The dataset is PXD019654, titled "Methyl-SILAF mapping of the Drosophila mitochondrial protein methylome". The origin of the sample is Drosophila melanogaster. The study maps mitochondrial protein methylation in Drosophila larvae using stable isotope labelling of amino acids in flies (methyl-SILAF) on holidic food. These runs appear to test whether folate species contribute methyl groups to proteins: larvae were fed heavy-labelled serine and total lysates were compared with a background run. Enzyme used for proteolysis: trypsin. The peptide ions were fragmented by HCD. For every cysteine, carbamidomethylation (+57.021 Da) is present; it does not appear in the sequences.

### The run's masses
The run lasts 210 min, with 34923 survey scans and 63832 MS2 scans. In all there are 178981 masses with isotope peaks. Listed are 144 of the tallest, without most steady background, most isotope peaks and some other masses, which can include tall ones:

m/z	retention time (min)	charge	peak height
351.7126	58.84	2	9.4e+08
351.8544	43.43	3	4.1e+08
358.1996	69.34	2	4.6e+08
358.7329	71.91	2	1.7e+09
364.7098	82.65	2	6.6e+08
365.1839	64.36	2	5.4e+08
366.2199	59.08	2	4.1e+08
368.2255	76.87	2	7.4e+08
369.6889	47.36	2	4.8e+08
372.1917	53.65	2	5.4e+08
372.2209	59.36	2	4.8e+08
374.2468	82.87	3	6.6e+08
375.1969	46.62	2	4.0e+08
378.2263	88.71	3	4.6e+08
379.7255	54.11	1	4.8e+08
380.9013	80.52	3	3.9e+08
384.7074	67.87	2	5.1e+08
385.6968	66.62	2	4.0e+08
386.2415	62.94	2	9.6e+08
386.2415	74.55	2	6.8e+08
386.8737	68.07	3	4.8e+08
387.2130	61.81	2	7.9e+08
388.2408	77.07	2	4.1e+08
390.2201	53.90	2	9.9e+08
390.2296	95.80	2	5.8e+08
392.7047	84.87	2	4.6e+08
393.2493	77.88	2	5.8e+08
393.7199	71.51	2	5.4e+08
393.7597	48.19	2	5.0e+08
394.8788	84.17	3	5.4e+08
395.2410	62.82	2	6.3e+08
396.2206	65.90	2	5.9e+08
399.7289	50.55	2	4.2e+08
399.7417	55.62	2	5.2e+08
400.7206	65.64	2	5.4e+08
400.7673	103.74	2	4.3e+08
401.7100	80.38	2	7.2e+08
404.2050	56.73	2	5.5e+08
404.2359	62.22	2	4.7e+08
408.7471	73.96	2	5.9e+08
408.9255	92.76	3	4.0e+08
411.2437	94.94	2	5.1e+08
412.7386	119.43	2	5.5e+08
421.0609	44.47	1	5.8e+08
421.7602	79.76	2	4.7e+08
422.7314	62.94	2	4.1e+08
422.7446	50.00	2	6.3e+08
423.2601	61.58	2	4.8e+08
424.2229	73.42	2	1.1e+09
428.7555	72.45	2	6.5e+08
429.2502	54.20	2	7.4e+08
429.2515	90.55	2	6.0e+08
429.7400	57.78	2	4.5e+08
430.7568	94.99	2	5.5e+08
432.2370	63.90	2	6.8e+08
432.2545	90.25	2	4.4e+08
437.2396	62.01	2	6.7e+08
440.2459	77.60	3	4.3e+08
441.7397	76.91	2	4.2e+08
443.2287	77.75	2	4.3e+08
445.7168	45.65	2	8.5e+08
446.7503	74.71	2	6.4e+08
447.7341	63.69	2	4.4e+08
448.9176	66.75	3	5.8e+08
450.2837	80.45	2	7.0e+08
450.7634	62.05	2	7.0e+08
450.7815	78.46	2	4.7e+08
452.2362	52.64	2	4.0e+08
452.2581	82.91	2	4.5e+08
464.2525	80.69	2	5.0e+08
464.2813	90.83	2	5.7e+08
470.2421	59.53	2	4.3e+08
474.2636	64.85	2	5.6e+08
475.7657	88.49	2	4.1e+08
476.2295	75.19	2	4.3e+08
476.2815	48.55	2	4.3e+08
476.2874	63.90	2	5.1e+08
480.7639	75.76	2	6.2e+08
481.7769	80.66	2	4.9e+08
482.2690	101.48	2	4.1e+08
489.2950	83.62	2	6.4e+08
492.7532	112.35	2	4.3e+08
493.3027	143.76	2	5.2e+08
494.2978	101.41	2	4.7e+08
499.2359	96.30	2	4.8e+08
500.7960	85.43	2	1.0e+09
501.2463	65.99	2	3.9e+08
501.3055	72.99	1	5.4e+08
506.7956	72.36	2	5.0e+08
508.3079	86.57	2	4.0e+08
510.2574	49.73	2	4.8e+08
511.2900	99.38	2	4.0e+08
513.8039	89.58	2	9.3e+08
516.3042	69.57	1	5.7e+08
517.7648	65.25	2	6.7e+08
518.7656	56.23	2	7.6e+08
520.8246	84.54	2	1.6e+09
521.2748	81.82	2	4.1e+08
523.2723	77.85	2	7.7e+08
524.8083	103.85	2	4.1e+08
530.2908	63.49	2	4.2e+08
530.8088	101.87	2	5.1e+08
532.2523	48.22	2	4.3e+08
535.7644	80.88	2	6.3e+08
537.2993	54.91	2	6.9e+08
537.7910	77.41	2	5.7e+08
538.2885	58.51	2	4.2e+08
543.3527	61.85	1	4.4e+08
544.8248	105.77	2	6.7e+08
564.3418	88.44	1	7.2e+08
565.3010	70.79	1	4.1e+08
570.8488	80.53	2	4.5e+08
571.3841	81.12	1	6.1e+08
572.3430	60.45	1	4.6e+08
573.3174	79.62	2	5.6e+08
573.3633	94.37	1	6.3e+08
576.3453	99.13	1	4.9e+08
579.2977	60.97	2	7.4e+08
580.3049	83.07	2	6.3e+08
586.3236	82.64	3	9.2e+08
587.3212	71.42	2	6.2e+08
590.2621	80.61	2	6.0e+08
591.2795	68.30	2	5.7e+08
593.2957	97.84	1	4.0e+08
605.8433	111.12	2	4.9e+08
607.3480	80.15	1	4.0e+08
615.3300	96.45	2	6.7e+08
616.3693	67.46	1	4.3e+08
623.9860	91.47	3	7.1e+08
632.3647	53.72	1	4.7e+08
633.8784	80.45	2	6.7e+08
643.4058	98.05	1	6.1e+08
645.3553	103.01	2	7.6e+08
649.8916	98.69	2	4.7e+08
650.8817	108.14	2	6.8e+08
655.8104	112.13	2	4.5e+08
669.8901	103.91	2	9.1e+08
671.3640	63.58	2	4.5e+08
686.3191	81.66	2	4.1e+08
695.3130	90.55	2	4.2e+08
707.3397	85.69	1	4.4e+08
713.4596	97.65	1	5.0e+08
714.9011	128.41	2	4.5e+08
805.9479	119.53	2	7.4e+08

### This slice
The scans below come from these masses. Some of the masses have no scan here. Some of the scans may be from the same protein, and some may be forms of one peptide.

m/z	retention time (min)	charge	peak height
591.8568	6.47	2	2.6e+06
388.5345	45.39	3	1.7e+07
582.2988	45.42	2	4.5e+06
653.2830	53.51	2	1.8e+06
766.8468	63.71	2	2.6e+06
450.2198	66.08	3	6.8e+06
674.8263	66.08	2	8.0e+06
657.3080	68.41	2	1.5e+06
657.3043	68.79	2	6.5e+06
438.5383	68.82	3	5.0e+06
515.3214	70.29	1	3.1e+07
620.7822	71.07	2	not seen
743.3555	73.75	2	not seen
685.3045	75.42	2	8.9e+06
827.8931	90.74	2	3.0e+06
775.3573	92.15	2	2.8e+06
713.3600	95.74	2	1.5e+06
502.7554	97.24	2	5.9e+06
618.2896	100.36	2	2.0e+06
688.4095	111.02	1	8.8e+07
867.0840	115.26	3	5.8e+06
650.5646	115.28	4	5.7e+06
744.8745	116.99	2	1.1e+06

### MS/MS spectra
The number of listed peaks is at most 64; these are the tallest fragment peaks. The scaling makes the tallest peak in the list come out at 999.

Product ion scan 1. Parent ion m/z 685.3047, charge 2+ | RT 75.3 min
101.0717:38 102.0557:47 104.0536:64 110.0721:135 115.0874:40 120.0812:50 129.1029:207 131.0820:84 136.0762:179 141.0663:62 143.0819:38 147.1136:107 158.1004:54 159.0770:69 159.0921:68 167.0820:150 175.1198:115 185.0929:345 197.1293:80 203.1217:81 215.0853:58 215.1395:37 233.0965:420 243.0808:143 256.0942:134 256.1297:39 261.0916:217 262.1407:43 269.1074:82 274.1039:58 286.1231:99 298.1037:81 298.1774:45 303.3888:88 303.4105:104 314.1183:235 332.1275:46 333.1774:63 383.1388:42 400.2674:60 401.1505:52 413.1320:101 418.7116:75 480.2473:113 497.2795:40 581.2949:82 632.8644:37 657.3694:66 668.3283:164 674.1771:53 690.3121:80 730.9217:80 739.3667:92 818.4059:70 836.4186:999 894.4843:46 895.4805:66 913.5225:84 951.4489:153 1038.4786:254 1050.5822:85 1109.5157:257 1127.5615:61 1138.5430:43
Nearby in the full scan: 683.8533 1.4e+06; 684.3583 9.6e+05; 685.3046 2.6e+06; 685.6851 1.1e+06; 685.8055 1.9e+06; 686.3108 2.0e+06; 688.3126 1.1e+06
Fragment annotation: 102.0557 a1, 104.0536 imm(M), 120.0812 imm(F), 129.1029 y1-18, 131.0820 int(AS-28), 141.0663 int(AS-18), 147.1136 y1, 159.0770 int(AS), 233.0965 a2, 243.0808 b2-18, 256.0942 int(ASD-18), 256.1297 int(PAS), 261.0916 b2, 262.1407 y2, 274.1039 int(ASD), 314.1183 b3-18, 332.1275 b3, 333.1774 y3, 401.1505 b4-18, 418.7116 y8(2+), 480.2473 y4, 581.2949 y5, 668.3283 y6, 739.3667 y7, 818.4059 y8-18, 836.4186 y8, 951.4489 y9, 1038.4786 y10, 1109.5157 y11
Peptide candidates:
1) EMASDPASTFADK (0.99)
Source protein: propanoyl-CoA C-acyltransferase (Dmel\CG17597, Q9VJ44)

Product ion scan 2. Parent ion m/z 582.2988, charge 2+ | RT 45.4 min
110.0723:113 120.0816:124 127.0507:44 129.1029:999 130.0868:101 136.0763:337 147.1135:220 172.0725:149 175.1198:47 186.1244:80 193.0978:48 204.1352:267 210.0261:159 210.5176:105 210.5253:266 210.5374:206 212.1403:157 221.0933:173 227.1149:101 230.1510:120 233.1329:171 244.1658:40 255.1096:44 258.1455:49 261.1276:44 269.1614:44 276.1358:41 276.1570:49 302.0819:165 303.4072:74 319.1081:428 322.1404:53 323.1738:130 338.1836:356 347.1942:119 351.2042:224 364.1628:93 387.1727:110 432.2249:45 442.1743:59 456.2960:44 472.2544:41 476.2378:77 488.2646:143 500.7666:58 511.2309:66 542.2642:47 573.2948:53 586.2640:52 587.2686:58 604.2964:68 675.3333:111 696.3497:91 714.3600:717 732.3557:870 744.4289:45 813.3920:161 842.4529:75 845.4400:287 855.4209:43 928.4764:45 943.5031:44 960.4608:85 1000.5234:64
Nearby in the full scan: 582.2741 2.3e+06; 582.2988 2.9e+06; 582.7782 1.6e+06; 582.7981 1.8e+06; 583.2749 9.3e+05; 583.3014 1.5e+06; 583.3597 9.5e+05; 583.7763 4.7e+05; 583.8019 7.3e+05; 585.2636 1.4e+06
Fragment annotation: 110.0723 imm(H), 120.0816 imm(F), 129.1029 y1-18, 130.0868 y1-17, 136.0763 imm(Y), 147.1135 y1, 186.1244 y2-18, 193.0978 a2, 204.1352 y2, 221.0933 b2, 322.1404 b3, 351.2042 y3, 364.1628 int(PEH), 432.2249 b4-18, 472.2544 y8(2+), 488.2646 y4, 500.7666 y9(2+), 511.2309 int(PEHF), 573.2948 parent-18(2+), 696.3497 y6-18, 714.3600 y6, 813.3920 b7, 842.4529 y7, 943.5031 y8, 960.4608 b8, 1000.5234 y9
Peptide candidates:
1) YGTKPEHFGK (0.99)
Source protein: propanoyl-CoA C-acyltransferase (Dmel\CG17597, Q9VJ44)

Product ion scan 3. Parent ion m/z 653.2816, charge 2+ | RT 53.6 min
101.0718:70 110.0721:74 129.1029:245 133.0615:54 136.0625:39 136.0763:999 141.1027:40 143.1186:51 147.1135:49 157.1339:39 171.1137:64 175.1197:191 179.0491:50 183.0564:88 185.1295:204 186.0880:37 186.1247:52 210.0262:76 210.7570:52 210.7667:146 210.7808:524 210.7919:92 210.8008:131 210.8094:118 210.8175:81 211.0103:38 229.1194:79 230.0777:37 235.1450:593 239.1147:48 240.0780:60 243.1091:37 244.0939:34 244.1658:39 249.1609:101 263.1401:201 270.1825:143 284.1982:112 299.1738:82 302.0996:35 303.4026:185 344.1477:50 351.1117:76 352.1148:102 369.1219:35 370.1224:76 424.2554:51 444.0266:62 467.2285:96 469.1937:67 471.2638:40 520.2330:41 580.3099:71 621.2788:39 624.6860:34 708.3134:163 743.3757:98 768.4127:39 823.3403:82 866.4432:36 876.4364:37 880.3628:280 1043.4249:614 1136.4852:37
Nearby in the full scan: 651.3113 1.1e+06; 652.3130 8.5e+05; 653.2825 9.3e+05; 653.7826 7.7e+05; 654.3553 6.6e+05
Fragment annotation: 101.0718 imm(Q), 136.0763 imm(Y), 175.1197 y1, 186.0880 int(GQ), 235.1450 a2, 263.1401 b2, 520.2330 y4, 621.2788 y5, 708.3134 y6, 823.3403 y7, 880.3628 y8, 1043.4249 y9
Peptide candidates:
1) YVYGDSTCGQR (0.99)
Source protein: propanoyl-CoA C-acyltransferase (Dmel\CG17597, Q9VJ44)

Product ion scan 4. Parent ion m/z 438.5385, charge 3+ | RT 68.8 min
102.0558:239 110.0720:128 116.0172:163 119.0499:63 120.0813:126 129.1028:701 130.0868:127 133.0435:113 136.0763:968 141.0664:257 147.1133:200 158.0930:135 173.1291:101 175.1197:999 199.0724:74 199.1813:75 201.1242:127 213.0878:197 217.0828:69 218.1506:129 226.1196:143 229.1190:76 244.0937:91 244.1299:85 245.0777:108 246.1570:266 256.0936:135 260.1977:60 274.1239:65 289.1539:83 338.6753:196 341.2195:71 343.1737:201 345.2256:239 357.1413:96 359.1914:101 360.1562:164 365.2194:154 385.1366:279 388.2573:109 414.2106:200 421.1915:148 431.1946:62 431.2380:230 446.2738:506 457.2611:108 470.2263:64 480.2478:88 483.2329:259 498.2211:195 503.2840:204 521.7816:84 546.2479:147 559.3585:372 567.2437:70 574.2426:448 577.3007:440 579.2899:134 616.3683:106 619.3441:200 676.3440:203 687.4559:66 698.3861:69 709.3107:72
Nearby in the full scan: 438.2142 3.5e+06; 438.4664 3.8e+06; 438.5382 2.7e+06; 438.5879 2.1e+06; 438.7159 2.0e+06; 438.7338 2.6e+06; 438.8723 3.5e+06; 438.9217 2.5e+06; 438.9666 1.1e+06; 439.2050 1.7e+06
Fragment annotation: 120.0813 imm(F), 129.1028 y1-18, 130.0868 y1-17, 133.0435 imm(C(cam)), 136.0763 imm(Y), 147.1133 y1, 201.1242 y2-17, 218.1506 y2, 289.1539 y5(2+), 343.1737 b3, 360.1562 int(PDF), 365.2194 y3, 414.2106 b4, 431.1946 int(PDFA), 480.2478 y4, 546.2479 a5, 574.2426 b5, 577.3007 y5
Peptide candidates:
1) RADACYPDFAK (0.99)
Source protein: propanoyl-CoA C-acyltransferase (Dmel\CG17597, Q9VJ44)

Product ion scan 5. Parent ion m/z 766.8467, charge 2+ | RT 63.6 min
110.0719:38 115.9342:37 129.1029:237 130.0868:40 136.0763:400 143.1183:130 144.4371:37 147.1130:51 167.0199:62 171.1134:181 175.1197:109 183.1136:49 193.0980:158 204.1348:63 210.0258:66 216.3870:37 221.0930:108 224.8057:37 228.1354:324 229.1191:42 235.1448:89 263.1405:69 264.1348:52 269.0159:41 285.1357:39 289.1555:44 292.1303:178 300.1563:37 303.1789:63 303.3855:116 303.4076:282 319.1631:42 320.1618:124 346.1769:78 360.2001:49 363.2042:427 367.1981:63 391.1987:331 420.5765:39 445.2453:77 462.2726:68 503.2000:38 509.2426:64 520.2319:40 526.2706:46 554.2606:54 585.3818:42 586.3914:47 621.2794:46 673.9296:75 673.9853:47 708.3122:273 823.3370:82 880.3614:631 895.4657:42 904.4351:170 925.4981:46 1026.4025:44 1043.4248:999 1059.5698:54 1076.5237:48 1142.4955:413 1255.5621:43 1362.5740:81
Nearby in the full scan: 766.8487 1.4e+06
Against scan 3, the neutral mass is about 227.13 Da heavier. Shared peaks include scan 3's y1, y4, y5, y6, y7, y8 and y9.
Fragment annotation: 136.0763 imm(Y), 143.1183 a2, 171.1134 b2, 175.1197 y1, 193.0980 int(GY-28), 221.0930 int(GY), 228.1354 b3, 235.1448 int(YV-28), 263.1405 int(YV), 292.1303 int(AGY), 303.1789 y2, 320.1618 int(GYV), 360.2001 y3, 363.2042 a4, 391.1987 b4, 503.2000 y4-17, 520.2319 y4, 621.2794 y5, 708.3122 y6, 823.3370 y7, 880.3614 y8, 1026.4025 y9-17, 1043.4248 y9, 1142.4955 y10, 1362.5740 y12
Peptide candidates:
1) VAGYVYGDSTCGQR (0.99)
Source protein: propanoyl-CoA C-acyltransferase (Dmel\CG17597, Q9VJ44)

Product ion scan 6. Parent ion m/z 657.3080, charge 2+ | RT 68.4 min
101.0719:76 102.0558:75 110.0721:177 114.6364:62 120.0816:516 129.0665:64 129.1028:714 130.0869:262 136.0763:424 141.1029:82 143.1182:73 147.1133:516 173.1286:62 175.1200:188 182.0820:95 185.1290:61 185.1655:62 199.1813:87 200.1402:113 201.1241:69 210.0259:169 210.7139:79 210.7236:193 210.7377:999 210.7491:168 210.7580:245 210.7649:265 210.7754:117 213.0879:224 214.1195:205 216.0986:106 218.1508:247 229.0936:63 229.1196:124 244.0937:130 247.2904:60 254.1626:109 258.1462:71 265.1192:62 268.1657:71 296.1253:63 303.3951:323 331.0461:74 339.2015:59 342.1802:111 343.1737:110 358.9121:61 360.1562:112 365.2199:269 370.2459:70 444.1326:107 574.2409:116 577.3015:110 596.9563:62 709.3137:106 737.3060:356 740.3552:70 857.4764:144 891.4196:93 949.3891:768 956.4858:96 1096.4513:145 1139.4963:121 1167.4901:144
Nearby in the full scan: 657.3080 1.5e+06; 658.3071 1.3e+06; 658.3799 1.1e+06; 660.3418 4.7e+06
Same neutral mass as scan 4, at another charge and at about the same time. Recurring here: that scan's b3, b5, y1, y2, y3 and y5.
Fragment annotation: 120.0816 imm(F), 129.1028 y1-18, 130.0869 y1-17, 136.0763 imm(Y), 147.1133 y1, 200.1402 y2-18, 201.1241 y2-17, 218.1508 y2, 343.1737 b3, 360.1562 b6-18(2+), 365.2199 y3, 574.2409 b5, 577.3015 y5, 709.3137 a6, 737.3060 b6, 740.3552 y6, 949.3891 b8, 1096.4513 b9, 1139.4963 y10-18, 1167.4901 b10
Peptide candidates:
1) RADACYPDFAK (0.90)
Source protein: propanoyl-CoA C-acyltransferase (Dmel\CG17597, Q9VJ44)

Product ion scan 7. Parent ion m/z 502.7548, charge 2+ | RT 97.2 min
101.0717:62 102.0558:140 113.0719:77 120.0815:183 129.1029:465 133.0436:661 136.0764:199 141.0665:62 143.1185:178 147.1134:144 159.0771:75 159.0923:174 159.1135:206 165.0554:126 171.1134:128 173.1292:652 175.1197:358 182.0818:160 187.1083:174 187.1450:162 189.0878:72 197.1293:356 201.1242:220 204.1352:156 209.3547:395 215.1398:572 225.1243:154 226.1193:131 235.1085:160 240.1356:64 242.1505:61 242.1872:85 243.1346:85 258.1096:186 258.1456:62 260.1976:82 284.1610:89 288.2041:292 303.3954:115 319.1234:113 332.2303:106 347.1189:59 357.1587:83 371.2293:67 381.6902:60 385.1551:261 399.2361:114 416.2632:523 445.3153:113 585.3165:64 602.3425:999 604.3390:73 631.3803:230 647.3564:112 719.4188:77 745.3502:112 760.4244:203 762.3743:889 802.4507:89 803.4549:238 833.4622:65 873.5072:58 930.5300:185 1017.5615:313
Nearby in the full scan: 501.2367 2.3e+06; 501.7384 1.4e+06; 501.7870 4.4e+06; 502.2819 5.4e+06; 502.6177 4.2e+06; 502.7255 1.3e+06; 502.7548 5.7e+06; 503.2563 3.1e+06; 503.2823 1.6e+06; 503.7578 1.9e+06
Fragment annotation: 101.0717 imm(Q), 102.0558 a1, 133.0436 imm(C(cam)), 159.0923 imm(W), 175.1197 y1, 215.1398 a2, 225.1243 b2-18, 243.1346 b2, 288.2041 y2, 381.6902 y5(2+), 385.1551 b3-18, 399.2361 y3-17, 416.2632 y3, 585.3165 y4-17, 602.3425 y4, 745.3502 y5-17, 762.3743 y5
Peptide candidates:
1) ELCWQLR (0.99)
Source protein: propanoyl-CoA C-acyltransferase (Dmel\CG17597, Q9VJ44)

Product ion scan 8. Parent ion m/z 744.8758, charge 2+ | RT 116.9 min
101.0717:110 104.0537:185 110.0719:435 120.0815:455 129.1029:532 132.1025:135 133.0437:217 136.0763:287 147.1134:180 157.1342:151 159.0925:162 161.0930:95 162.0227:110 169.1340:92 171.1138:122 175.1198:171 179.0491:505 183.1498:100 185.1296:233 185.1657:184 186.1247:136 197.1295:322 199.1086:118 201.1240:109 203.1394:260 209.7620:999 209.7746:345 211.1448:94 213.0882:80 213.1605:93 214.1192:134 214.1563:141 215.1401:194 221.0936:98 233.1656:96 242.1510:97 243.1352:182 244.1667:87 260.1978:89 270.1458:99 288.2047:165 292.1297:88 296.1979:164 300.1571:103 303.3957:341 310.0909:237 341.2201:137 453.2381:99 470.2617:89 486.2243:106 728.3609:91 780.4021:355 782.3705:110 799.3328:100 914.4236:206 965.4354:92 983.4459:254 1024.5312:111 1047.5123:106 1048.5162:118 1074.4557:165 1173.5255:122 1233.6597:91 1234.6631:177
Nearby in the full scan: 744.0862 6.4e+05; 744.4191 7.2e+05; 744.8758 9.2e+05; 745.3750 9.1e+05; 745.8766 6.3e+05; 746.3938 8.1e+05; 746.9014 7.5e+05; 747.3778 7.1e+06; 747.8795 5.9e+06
Fragment annotation: 101.0717 a1, 132.1025 y1, 133.0437 imm(C(cam)), 185.1296 y2-18, 203.1394 y2, 214.1563 a2, 242.1510 b2, 341.2201 b3, 453.2381 b4-17, 470.2617 b4, 728.3609 b7, 782.3705 b8-17, 914.4236 b9, 1074.4557 b10, 1173.5255 b11
Peptide candidates:
1) QIVESGNADCVLAL (0.90)
Source protein: a variant or close relative of propanoyl-CoA C-acyltransferase (Dmel\CG17597, Q9VJ44)

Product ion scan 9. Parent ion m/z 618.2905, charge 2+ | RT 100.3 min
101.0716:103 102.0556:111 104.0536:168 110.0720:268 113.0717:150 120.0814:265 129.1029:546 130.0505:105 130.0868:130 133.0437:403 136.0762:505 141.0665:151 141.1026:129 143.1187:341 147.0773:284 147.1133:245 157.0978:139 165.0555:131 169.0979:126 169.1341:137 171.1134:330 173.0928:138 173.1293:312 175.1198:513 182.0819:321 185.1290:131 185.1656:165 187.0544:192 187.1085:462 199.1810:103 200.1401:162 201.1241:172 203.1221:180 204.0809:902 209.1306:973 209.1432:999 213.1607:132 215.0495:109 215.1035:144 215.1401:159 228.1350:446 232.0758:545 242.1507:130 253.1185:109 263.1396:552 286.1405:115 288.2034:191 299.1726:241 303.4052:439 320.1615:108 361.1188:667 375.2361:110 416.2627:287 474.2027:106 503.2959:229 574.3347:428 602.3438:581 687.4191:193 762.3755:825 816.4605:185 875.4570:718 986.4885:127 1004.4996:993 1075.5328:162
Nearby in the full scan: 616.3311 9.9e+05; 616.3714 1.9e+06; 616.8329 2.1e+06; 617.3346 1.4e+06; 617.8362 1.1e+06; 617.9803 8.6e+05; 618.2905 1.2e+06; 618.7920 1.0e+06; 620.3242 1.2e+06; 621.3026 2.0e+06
Compared with scan 7, the neutral mass is about 231.07 Da heavier. The peaks in common include scan 7's y1, y2, y3, y4 and y5. Moved by the same mass: that scan's b2 to 474.2027 (b4 here).
Fragment annotation: 101.0716 imm(Q), 102.0556 imm(E), 133.0437 a1, 175.1198 y1, 204.0809 a2, 232.0758 b2, 288.2034 y2, 361.1188 b3, 416.2627 y3, 474.2027 b4, 602.3438 y4, 762.3755 y5, 875.4570 y6, 986.4885 y7-18, 1004.4996 y7, 1075.5328 y8
Peptide candidates:
1) CAELCWQLR (0.99)
Source protein: propanoyl-CoA C-acyltransferase (Dmel\CG17597, Q9VJ44)

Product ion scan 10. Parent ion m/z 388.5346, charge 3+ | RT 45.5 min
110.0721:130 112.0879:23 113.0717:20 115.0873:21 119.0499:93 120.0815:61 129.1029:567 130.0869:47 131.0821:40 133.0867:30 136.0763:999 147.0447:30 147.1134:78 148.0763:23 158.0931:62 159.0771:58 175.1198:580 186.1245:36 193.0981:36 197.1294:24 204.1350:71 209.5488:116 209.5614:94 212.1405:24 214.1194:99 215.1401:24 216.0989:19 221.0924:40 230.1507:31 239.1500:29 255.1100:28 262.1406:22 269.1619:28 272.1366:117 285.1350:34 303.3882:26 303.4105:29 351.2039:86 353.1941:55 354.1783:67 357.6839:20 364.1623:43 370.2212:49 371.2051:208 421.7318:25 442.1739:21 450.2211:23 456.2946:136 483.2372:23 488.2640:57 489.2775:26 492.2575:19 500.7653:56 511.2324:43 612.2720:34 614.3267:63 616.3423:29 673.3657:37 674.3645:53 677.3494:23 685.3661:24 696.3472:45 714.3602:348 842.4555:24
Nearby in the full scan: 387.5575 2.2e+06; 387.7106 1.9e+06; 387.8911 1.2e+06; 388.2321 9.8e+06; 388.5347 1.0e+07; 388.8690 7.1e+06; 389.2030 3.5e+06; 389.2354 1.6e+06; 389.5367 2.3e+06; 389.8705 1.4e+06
The same neutral mass as scan 2, in a different charge state and at about the same time. The peaks in common include that scan's b2, y1, y2, y3, y4, y6, y7 and y9(2+).
Fragment annotation: 110.0721 imm(H), 120.0815 imm(F), 129.1029 y1-18, 130.0869 y1-17, 136.0763 imm(Y), 147.1134 y1, 186.1245 y2-18, 193.0981 a2, 204.1350 y2, 221.0924 b2, 351.2039 y3, 357.6839 y6(2+), 364.1623 int(PEH), 421.7318 y7(2+), 488.2640 y4, 492.2575 y9-17(2+), 500.7653 y9(2+), 511.2324 int(PEHF), 696.3472 y6-18, 714.3602 y6, 842.4555 y7
Peptide candidates:
1) YGTKPEHFGK (0.99)
Source protein: propanoyl-CoA C-acyltransferase (Dmel\CG17597, Q9VJ44)

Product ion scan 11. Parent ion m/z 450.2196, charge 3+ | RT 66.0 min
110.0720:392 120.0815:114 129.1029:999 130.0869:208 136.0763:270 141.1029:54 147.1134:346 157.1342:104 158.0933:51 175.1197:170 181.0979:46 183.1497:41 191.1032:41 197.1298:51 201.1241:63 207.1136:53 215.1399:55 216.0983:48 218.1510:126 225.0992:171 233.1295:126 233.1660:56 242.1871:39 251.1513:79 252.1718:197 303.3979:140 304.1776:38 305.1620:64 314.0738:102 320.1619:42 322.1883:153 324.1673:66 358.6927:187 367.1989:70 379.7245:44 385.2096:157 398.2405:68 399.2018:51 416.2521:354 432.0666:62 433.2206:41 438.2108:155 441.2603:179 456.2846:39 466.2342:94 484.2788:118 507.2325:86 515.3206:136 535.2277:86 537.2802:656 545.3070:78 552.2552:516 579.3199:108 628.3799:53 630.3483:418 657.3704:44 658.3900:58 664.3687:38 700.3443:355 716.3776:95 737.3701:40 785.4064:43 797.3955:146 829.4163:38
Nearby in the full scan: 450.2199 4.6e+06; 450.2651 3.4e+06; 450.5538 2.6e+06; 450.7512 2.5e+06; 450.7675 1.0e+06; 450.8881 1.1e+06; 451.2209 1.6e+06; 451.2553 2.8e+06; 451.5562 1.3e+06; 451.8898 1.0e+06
Fragment annotation: 110.0720 imm(H), 120.0815 imm(F), 136.0763 imm(Y), 158.0933 y1-17, 175.1197 y1, 225.0992 b2, 304.1776 y2-18, 305.1620 y2-17, 322.1883 y2, 324.1673 b3, 399.2018 y6(2+), 433.2206 y3-17, 438.2108 b4, 535.2277 b5-17, 537.2802 y4, 552.2552 b5, 700.3443 y5, 797.3955 y6
Peptide candidates:
1) HSVNNPYSQFR (0.99)
Source protein: propanoyl-CoA C-acyltransferase (Dmel\CG17597, Q9VJ44)

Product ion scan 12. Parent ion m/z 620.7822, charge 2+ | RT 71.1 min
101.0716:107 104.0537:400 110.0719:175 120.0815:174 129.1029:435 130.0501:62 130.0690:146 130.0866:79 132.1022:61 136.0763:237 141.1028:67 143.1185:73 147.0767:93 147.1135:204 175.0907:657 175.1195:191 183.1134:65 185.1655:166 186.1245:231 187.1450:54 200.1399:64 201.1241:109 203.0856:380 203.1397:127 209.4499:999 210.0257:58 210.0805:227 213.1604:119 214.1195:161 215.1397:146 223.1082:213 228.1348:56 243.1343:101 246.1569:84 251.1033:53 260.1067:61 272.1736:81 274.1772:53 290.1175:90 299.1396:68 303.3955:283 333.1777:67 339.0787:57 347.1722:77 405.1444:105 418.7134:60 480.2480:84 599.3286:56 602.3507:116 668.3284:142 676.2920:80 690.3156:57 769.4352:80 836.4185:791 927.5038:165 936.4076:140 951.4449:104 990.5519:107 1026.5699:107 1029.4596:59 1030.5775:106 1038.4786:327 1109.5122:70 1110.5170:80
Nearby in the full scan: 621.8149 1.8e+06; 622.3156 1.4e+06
Relative to scan 1, the neutral mass is about 129.05 Da lighter. The peaks in common include scan 1's y3, y4, y6, y8, y8(2+), y9, y10 and y11. Moved by the same mass: that scan's b3 to 203.0856 (b2 here).
Fragment annotation: 104.0537 imm(M), 120.0815 imm(F), 129.1029 y1-18, 130.0866 y1-17, 147.1135 y1, 175.0907 a2, 203.0856 b2, 290.1175 b3, 333.1777 y3, 405.1444 b4, 418.7134 y8(2+), 480.2480 y4, 668.3284 y6, 836.4185 y8, 951.4449 y9, 1038.4786 y10, 1109.5122 y11, 1110.5170 y11 isotope
Peptide candidates:
1) MASDPASTFADK (0.99)
Source protein: propanoyl-CoA C-acyltransferase (Dmel\CG17597, Q9VJ44)

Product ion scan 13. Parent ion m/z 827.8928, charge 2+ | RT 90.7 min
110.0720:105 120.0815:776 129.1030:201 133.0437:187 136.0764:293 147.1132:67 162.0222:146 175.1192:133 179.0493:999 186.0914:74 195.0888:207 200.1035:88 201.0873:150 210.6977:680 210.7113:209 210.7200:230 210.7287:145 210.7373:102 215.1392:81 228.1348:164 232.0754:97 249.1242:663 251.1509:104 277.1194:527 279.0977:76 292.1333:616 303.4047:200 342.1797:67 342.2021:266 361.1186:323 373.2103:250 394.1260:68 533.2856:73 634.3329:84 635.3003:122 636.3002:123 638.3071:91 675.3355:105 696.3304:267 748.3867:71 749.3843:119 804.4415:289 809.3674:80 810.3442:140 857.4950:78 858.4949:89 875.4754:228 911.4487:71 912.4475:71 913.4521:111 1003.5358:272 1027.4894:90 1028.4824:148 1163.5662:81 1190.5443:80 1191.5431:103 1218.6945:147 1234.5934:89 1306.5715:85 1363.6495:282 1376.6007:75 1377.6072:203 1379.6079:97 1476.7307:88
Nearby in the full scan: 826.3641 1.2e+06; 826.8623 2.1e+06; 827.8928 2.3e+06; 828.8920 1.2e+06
Fragment annotation: 110.0720 imm(H), 133.0437 imm(C(cam)), 179.0493 y1, 195.0888 b2, 292.1333 y2, 361.1186 int(CAE), 533.2856 b6, 634.3329 b7, 804.4415 b9, 875.4754 b10, 1003.5358 b11, 1163.5662 b12, 1234.5934 b13, 1363.6495 b14, 1476.7307 b15
Peptide candidates:
1) GHPLGATGLAQCAELC (0.99)
Source protein: propanoyl-CoA C-acyltransferase (Dmel\CG17597, Q9VJ44)

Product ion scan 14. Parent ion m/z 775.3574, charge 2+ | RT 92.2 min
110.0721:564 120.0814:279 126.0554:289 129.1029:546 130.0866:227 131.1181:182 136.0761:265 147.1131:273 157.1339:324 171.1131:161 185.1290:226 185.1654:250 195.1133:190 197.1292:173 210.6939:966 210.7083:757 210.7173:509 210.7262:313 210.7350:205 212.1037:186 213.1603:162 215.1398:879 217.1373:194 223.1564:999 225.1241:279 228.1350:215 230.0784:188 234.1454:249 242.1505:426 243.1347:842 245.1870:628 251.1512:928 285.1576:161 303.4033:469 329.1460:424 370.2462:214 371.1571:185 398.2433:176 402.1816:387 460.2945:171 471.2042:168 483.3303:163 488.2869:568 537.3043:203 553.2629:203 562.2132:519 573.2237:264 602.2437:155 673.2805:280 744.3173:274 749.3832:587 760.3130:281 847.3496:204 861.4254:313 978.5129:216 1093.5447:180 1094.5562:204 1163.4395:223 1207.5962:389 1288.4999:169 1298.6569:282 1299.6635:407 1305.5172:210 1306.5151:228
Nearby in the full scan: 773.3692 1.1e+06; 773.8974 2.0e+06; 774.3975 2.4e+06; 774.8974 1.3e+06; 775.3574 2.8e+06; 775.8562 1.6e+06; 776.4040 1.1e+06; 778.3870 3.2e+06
Fragment annotation: 225.1241 b2-17, 242.1505 b2, 245.1870 y2, 402.1816 b3, 562.2132 b4, 760.3130 b6, 847.3496 b7, 1163.4395 b11, 1288.4999 b13-17, 1305.5172 b13, 1306.5151 b13 isotope
Peptide candidates:
1) LQCCPTSDGSGAAIL (0.99)
Source protein: propanoyl-CoA C-acyltransferase (Dmel\CG17597, Q9VJ44)

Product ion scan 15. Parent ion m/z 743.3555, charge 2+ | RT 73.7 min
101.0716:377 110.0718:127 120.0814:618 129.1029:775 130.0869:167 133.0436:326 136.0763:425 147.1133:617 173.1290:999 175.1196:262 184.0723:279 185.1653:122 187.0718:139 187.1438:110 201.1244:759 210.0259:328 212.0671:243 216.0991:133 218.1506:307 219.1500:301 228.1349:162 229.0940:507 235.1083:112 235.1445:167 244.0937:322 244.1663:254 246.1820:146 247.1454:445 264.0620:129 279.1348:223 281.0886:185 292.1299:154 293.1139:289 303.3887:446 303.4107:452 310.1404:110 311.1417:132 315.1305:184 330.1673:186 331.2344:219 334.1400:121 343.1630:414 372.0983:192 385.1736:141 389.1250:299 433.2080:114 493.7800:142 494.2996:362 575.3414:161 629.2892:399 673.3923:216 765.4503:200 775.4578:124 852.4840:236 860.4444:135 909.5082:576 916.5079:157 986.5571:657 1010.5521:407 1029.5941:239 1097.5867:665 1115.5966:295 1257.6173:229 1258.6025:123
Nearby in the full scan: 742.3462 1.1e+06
Fragment annotation: 129.1029 y1-18, 130.0869 y1-17, 133.0436 imm(C(cam)), 136.0763 imm(Y), 147.1133 y1, 201.1244 y2-17, 212.0671 b2-17, 218.1506 y2, 229.0940 b2, 331.2344 y3, 372.0983 b3-17, 389.1250 b3, 494.2996 y4, 765.4503 y7, 852.4840 y8, 909.5082 y9, 1010.5521 y10, 1097.5867 y11, 1257.6173 y12
Peptide candidates:
1) NNCSTGSSALYLAK (0.99)
Source protein: propanoyl-CoA C-acyltransferase (Dmel\CG17597, Q9VJ44)

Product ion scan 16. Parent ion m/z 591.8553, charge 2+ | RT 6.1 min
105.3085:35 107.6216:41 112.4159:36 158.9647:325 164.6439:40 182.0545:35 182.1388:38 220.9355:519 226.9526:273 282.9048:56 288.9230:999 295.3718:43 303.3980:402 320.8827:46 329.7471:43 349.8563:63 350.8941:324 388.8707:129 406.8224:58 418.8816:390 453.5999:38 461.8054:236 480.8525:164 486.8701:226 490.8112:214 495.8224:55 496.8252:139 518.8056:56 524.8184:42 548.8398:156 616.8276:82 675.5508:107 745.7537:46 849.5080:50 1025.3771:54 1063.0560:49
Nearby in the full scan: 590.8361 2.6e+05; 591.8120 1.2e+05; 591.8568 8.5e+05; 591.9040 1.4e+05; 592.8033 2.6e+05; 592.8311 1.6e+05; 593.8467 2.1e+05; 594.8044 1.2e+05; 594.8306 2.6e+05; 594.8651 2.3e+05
Fragment annotation: no assignments
Peptide candidates: unknown

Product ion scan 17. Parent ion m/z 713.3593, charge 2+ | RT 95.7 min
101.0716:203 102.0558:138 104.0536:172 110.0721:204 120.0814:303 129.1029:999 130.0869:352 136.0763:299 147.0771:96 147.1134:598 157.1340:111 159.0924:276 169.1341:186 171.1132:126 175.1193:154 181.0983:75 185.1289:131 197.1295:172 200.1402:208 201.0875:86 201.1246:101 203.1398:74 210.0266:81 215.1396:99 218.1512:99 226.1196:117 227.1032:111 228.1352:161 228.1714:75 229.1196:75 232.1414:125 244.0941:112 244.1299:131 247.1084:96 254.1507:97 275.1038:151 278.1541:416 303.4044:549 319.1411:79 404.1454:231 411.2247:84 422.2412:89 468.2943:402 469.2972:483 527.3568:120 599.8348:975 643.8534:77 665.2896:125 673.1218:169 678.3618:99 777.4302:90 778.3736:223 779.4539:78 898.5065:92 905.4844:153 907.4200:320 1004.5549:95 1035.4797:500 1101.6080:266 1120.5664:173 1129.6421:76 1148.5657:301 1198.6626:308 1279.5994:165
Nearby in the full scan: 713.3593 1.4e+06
Fragment annotation: 101.0716 imm(Q), 102.0558 imm(E), 104.0536 imm(M), 129.1029 y1-18, 130.0869 y1-17, 136.0763 imm(Y), 147.1134 y1, 278.1541 y2, 665.2896 b5, 778.3736 b6, 907.4200 b7, 1035.4797 b8, 1120.5664 a9, 1148.5657 b9, 1279.5994 b10
Peptide candidates:
1) RDEYTLEQIMK (0.99)
Source protein: propanoyl-CoA C-acyltransferase (Dmel\CG17597, Q9VJ44)

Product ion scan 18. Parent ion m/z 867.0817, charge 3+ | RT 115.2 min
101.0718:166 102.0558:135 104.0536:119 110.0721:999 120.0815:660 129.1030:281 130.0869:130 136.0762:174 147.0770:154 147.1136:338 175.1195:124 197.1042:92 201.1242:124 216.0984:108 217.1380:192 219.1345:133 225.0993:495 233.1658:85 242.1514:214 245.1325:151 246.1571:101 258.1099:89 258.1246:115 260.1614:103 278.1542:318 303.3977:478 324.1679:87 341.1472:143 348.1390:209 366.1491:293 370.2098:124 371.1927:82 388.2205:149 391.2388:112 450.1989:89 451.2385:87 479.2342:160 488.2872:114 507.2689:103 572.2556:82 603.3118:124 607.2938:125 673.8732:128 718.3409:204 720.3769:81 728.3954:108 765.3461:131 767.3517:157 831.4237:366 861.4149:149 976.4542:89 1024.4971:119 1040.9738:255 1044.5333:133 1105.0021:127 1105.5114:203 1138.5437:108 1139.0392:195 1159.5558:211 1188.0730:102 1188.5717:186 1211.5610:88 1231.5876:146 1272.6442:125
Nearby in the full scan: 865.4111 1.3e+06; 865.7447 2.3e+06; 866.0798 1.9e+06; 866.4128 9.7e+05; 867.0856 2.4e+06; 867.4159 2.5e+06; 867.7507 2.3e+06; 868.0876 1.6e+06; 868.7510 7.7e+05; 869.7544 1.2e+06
Against scan 11, this peptide measures about 1250.59 Da heavier. Recurring here: scan 11's b2 and b3. Moved by the same mass, divided by the ion's charge: scan 11's y6(2+) to 1024.4971 (y16(2+) here).
Fragment annotation: 101.0718 imm(Q), 102.0558 imm(E), 104.0536 imm(M), 110.0721 imm(H), 120.0815 imm(F), 129.1030 y1-18, 130.0869 y1-17, 136.0762 imm(Y), 147.1136 y1, 197.1042 a2, 216.0984 int(SQ), 217.1380 int(IM-28), 225.0993 b2, 242.1514 int(QI), 245.1325 int(IM), 258.1099 int(EQ), 278.1542 y2, 324.1679 b3, 371.1927 int(LEQ), 391.2388 y3, 861.4149 parent-17(3+), 976.4542 b16(2+), 1024.4971 y16(2+), 1040.9738 b17(2+), 1105.0021 b18(2+), 1105.5114 b18(2+) isotope, 1138.5437 y18(2+), 1139.0392 y18(2+) isotope, 1188.0730 y19(2+), 1188.5717 y19(2+) isotope, 1231.5876 y20(2+)
Peptide candidates:
1) HSVNNPYSQFRDEYTLEQIMK (0.99)
Source protein: propanoyl-CoA C-acyltransferase (Dmel\CG17597, Q9VJ44)

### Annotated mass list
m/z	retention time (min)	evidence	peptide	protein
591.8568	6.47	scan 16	unassigned	-
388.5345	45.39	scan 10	YGTKPEHFGK	propanoyl-CoA C-acyltransferase (Q9VJ44)
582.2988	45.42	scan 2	YGTKPEHFGK	propanoyl-CoA C-acyltransferase (Q9VJ44)
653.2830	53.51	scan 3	YVYGDSTCGQR	propanoyl-CoA C-acyltransferase (Q9VJ44)
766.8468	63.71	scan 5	VAGYVYGDSTCGQR	propanoyl-CoA C-acyltransferase (Q9VJ44)
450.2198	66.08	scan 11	HSVNNPYSQFR	propanoyl-CoA C-acyltransferase (Q9VJ44)
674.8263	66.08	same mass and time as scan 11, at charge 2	HSVNNPYSQFR	propanoyl-CoA C-acyltransferase (Q9VJ44)
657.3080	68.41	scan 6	RADACYPDFAK	propanoyl-CoA C-acyltransferase (Q9VJ44)
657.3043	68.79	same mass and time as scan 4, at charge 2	RADACYPDFAK	propanoyl-CoA C-acyltransferase (Q9VJ44)
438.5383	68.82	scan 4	RADACYPDFAK	propanoyl-CoA C-acyltransferase (Q9VJ44)
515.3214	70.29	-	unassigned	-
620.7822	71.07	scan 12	MASDPASTFADK	propanoyl-CoA C-acyltransferase (Q9VJ44)
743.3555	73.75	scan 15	NNCSTGSSALYLAK	propanoyl-CoA C-acyltransferase (Q9VJ44)
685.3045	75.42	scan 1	EMASDPASTFADK	propanoyl-CoA C-acyltransferase (Q9VJ44)
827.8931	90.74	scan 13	GHPLGATGLAQCAELC	propanoyl-CoA C-acyltransferase (Q9VJ44)
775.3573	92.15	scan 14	LQCCPTSDGSGAAIL	propanoyl-CoA C-acyltransferase (Q9VJ44)
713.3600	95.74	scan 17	RDEYTLEQIMK	propanoyl-CoA C-acyltransferase (Q9VJ44)
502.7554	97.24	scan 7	ELCWQLR	propanoyl-CoA C-acyltransferase (Q9VJ44)
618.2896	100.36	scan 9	CAELCWQLR	propanoyl-CoA C-acyltransferase (Q9VJ44)
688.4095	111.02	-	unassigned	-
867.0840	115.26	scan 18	HSVNNPYSQFRDEYTLEQIMK	propanoyl-CoA C-acyltransferase (Q9VJ44)
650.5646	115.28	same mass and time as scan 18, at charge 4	HSVNNPYSQFRDEYTLEQIMK	propanoyl-CoA C-acyltransferase (Q9VJ44)
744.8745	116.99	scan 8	QIVESGNADCVLAL	a variant or close relative of propanoyl-CoA C-acyltransferase (Q9VJ44)

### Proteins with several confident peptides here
- Scans 1, 2, 3, 4, 5, 6, 7, 8, 9, 10, 11, 12, 13, 14, 15, 17 and 18: 15 peptides of propanoyl-CoA C-acyltransferase (Dmel\CG17597, Q9VJ44) or of its close relatives.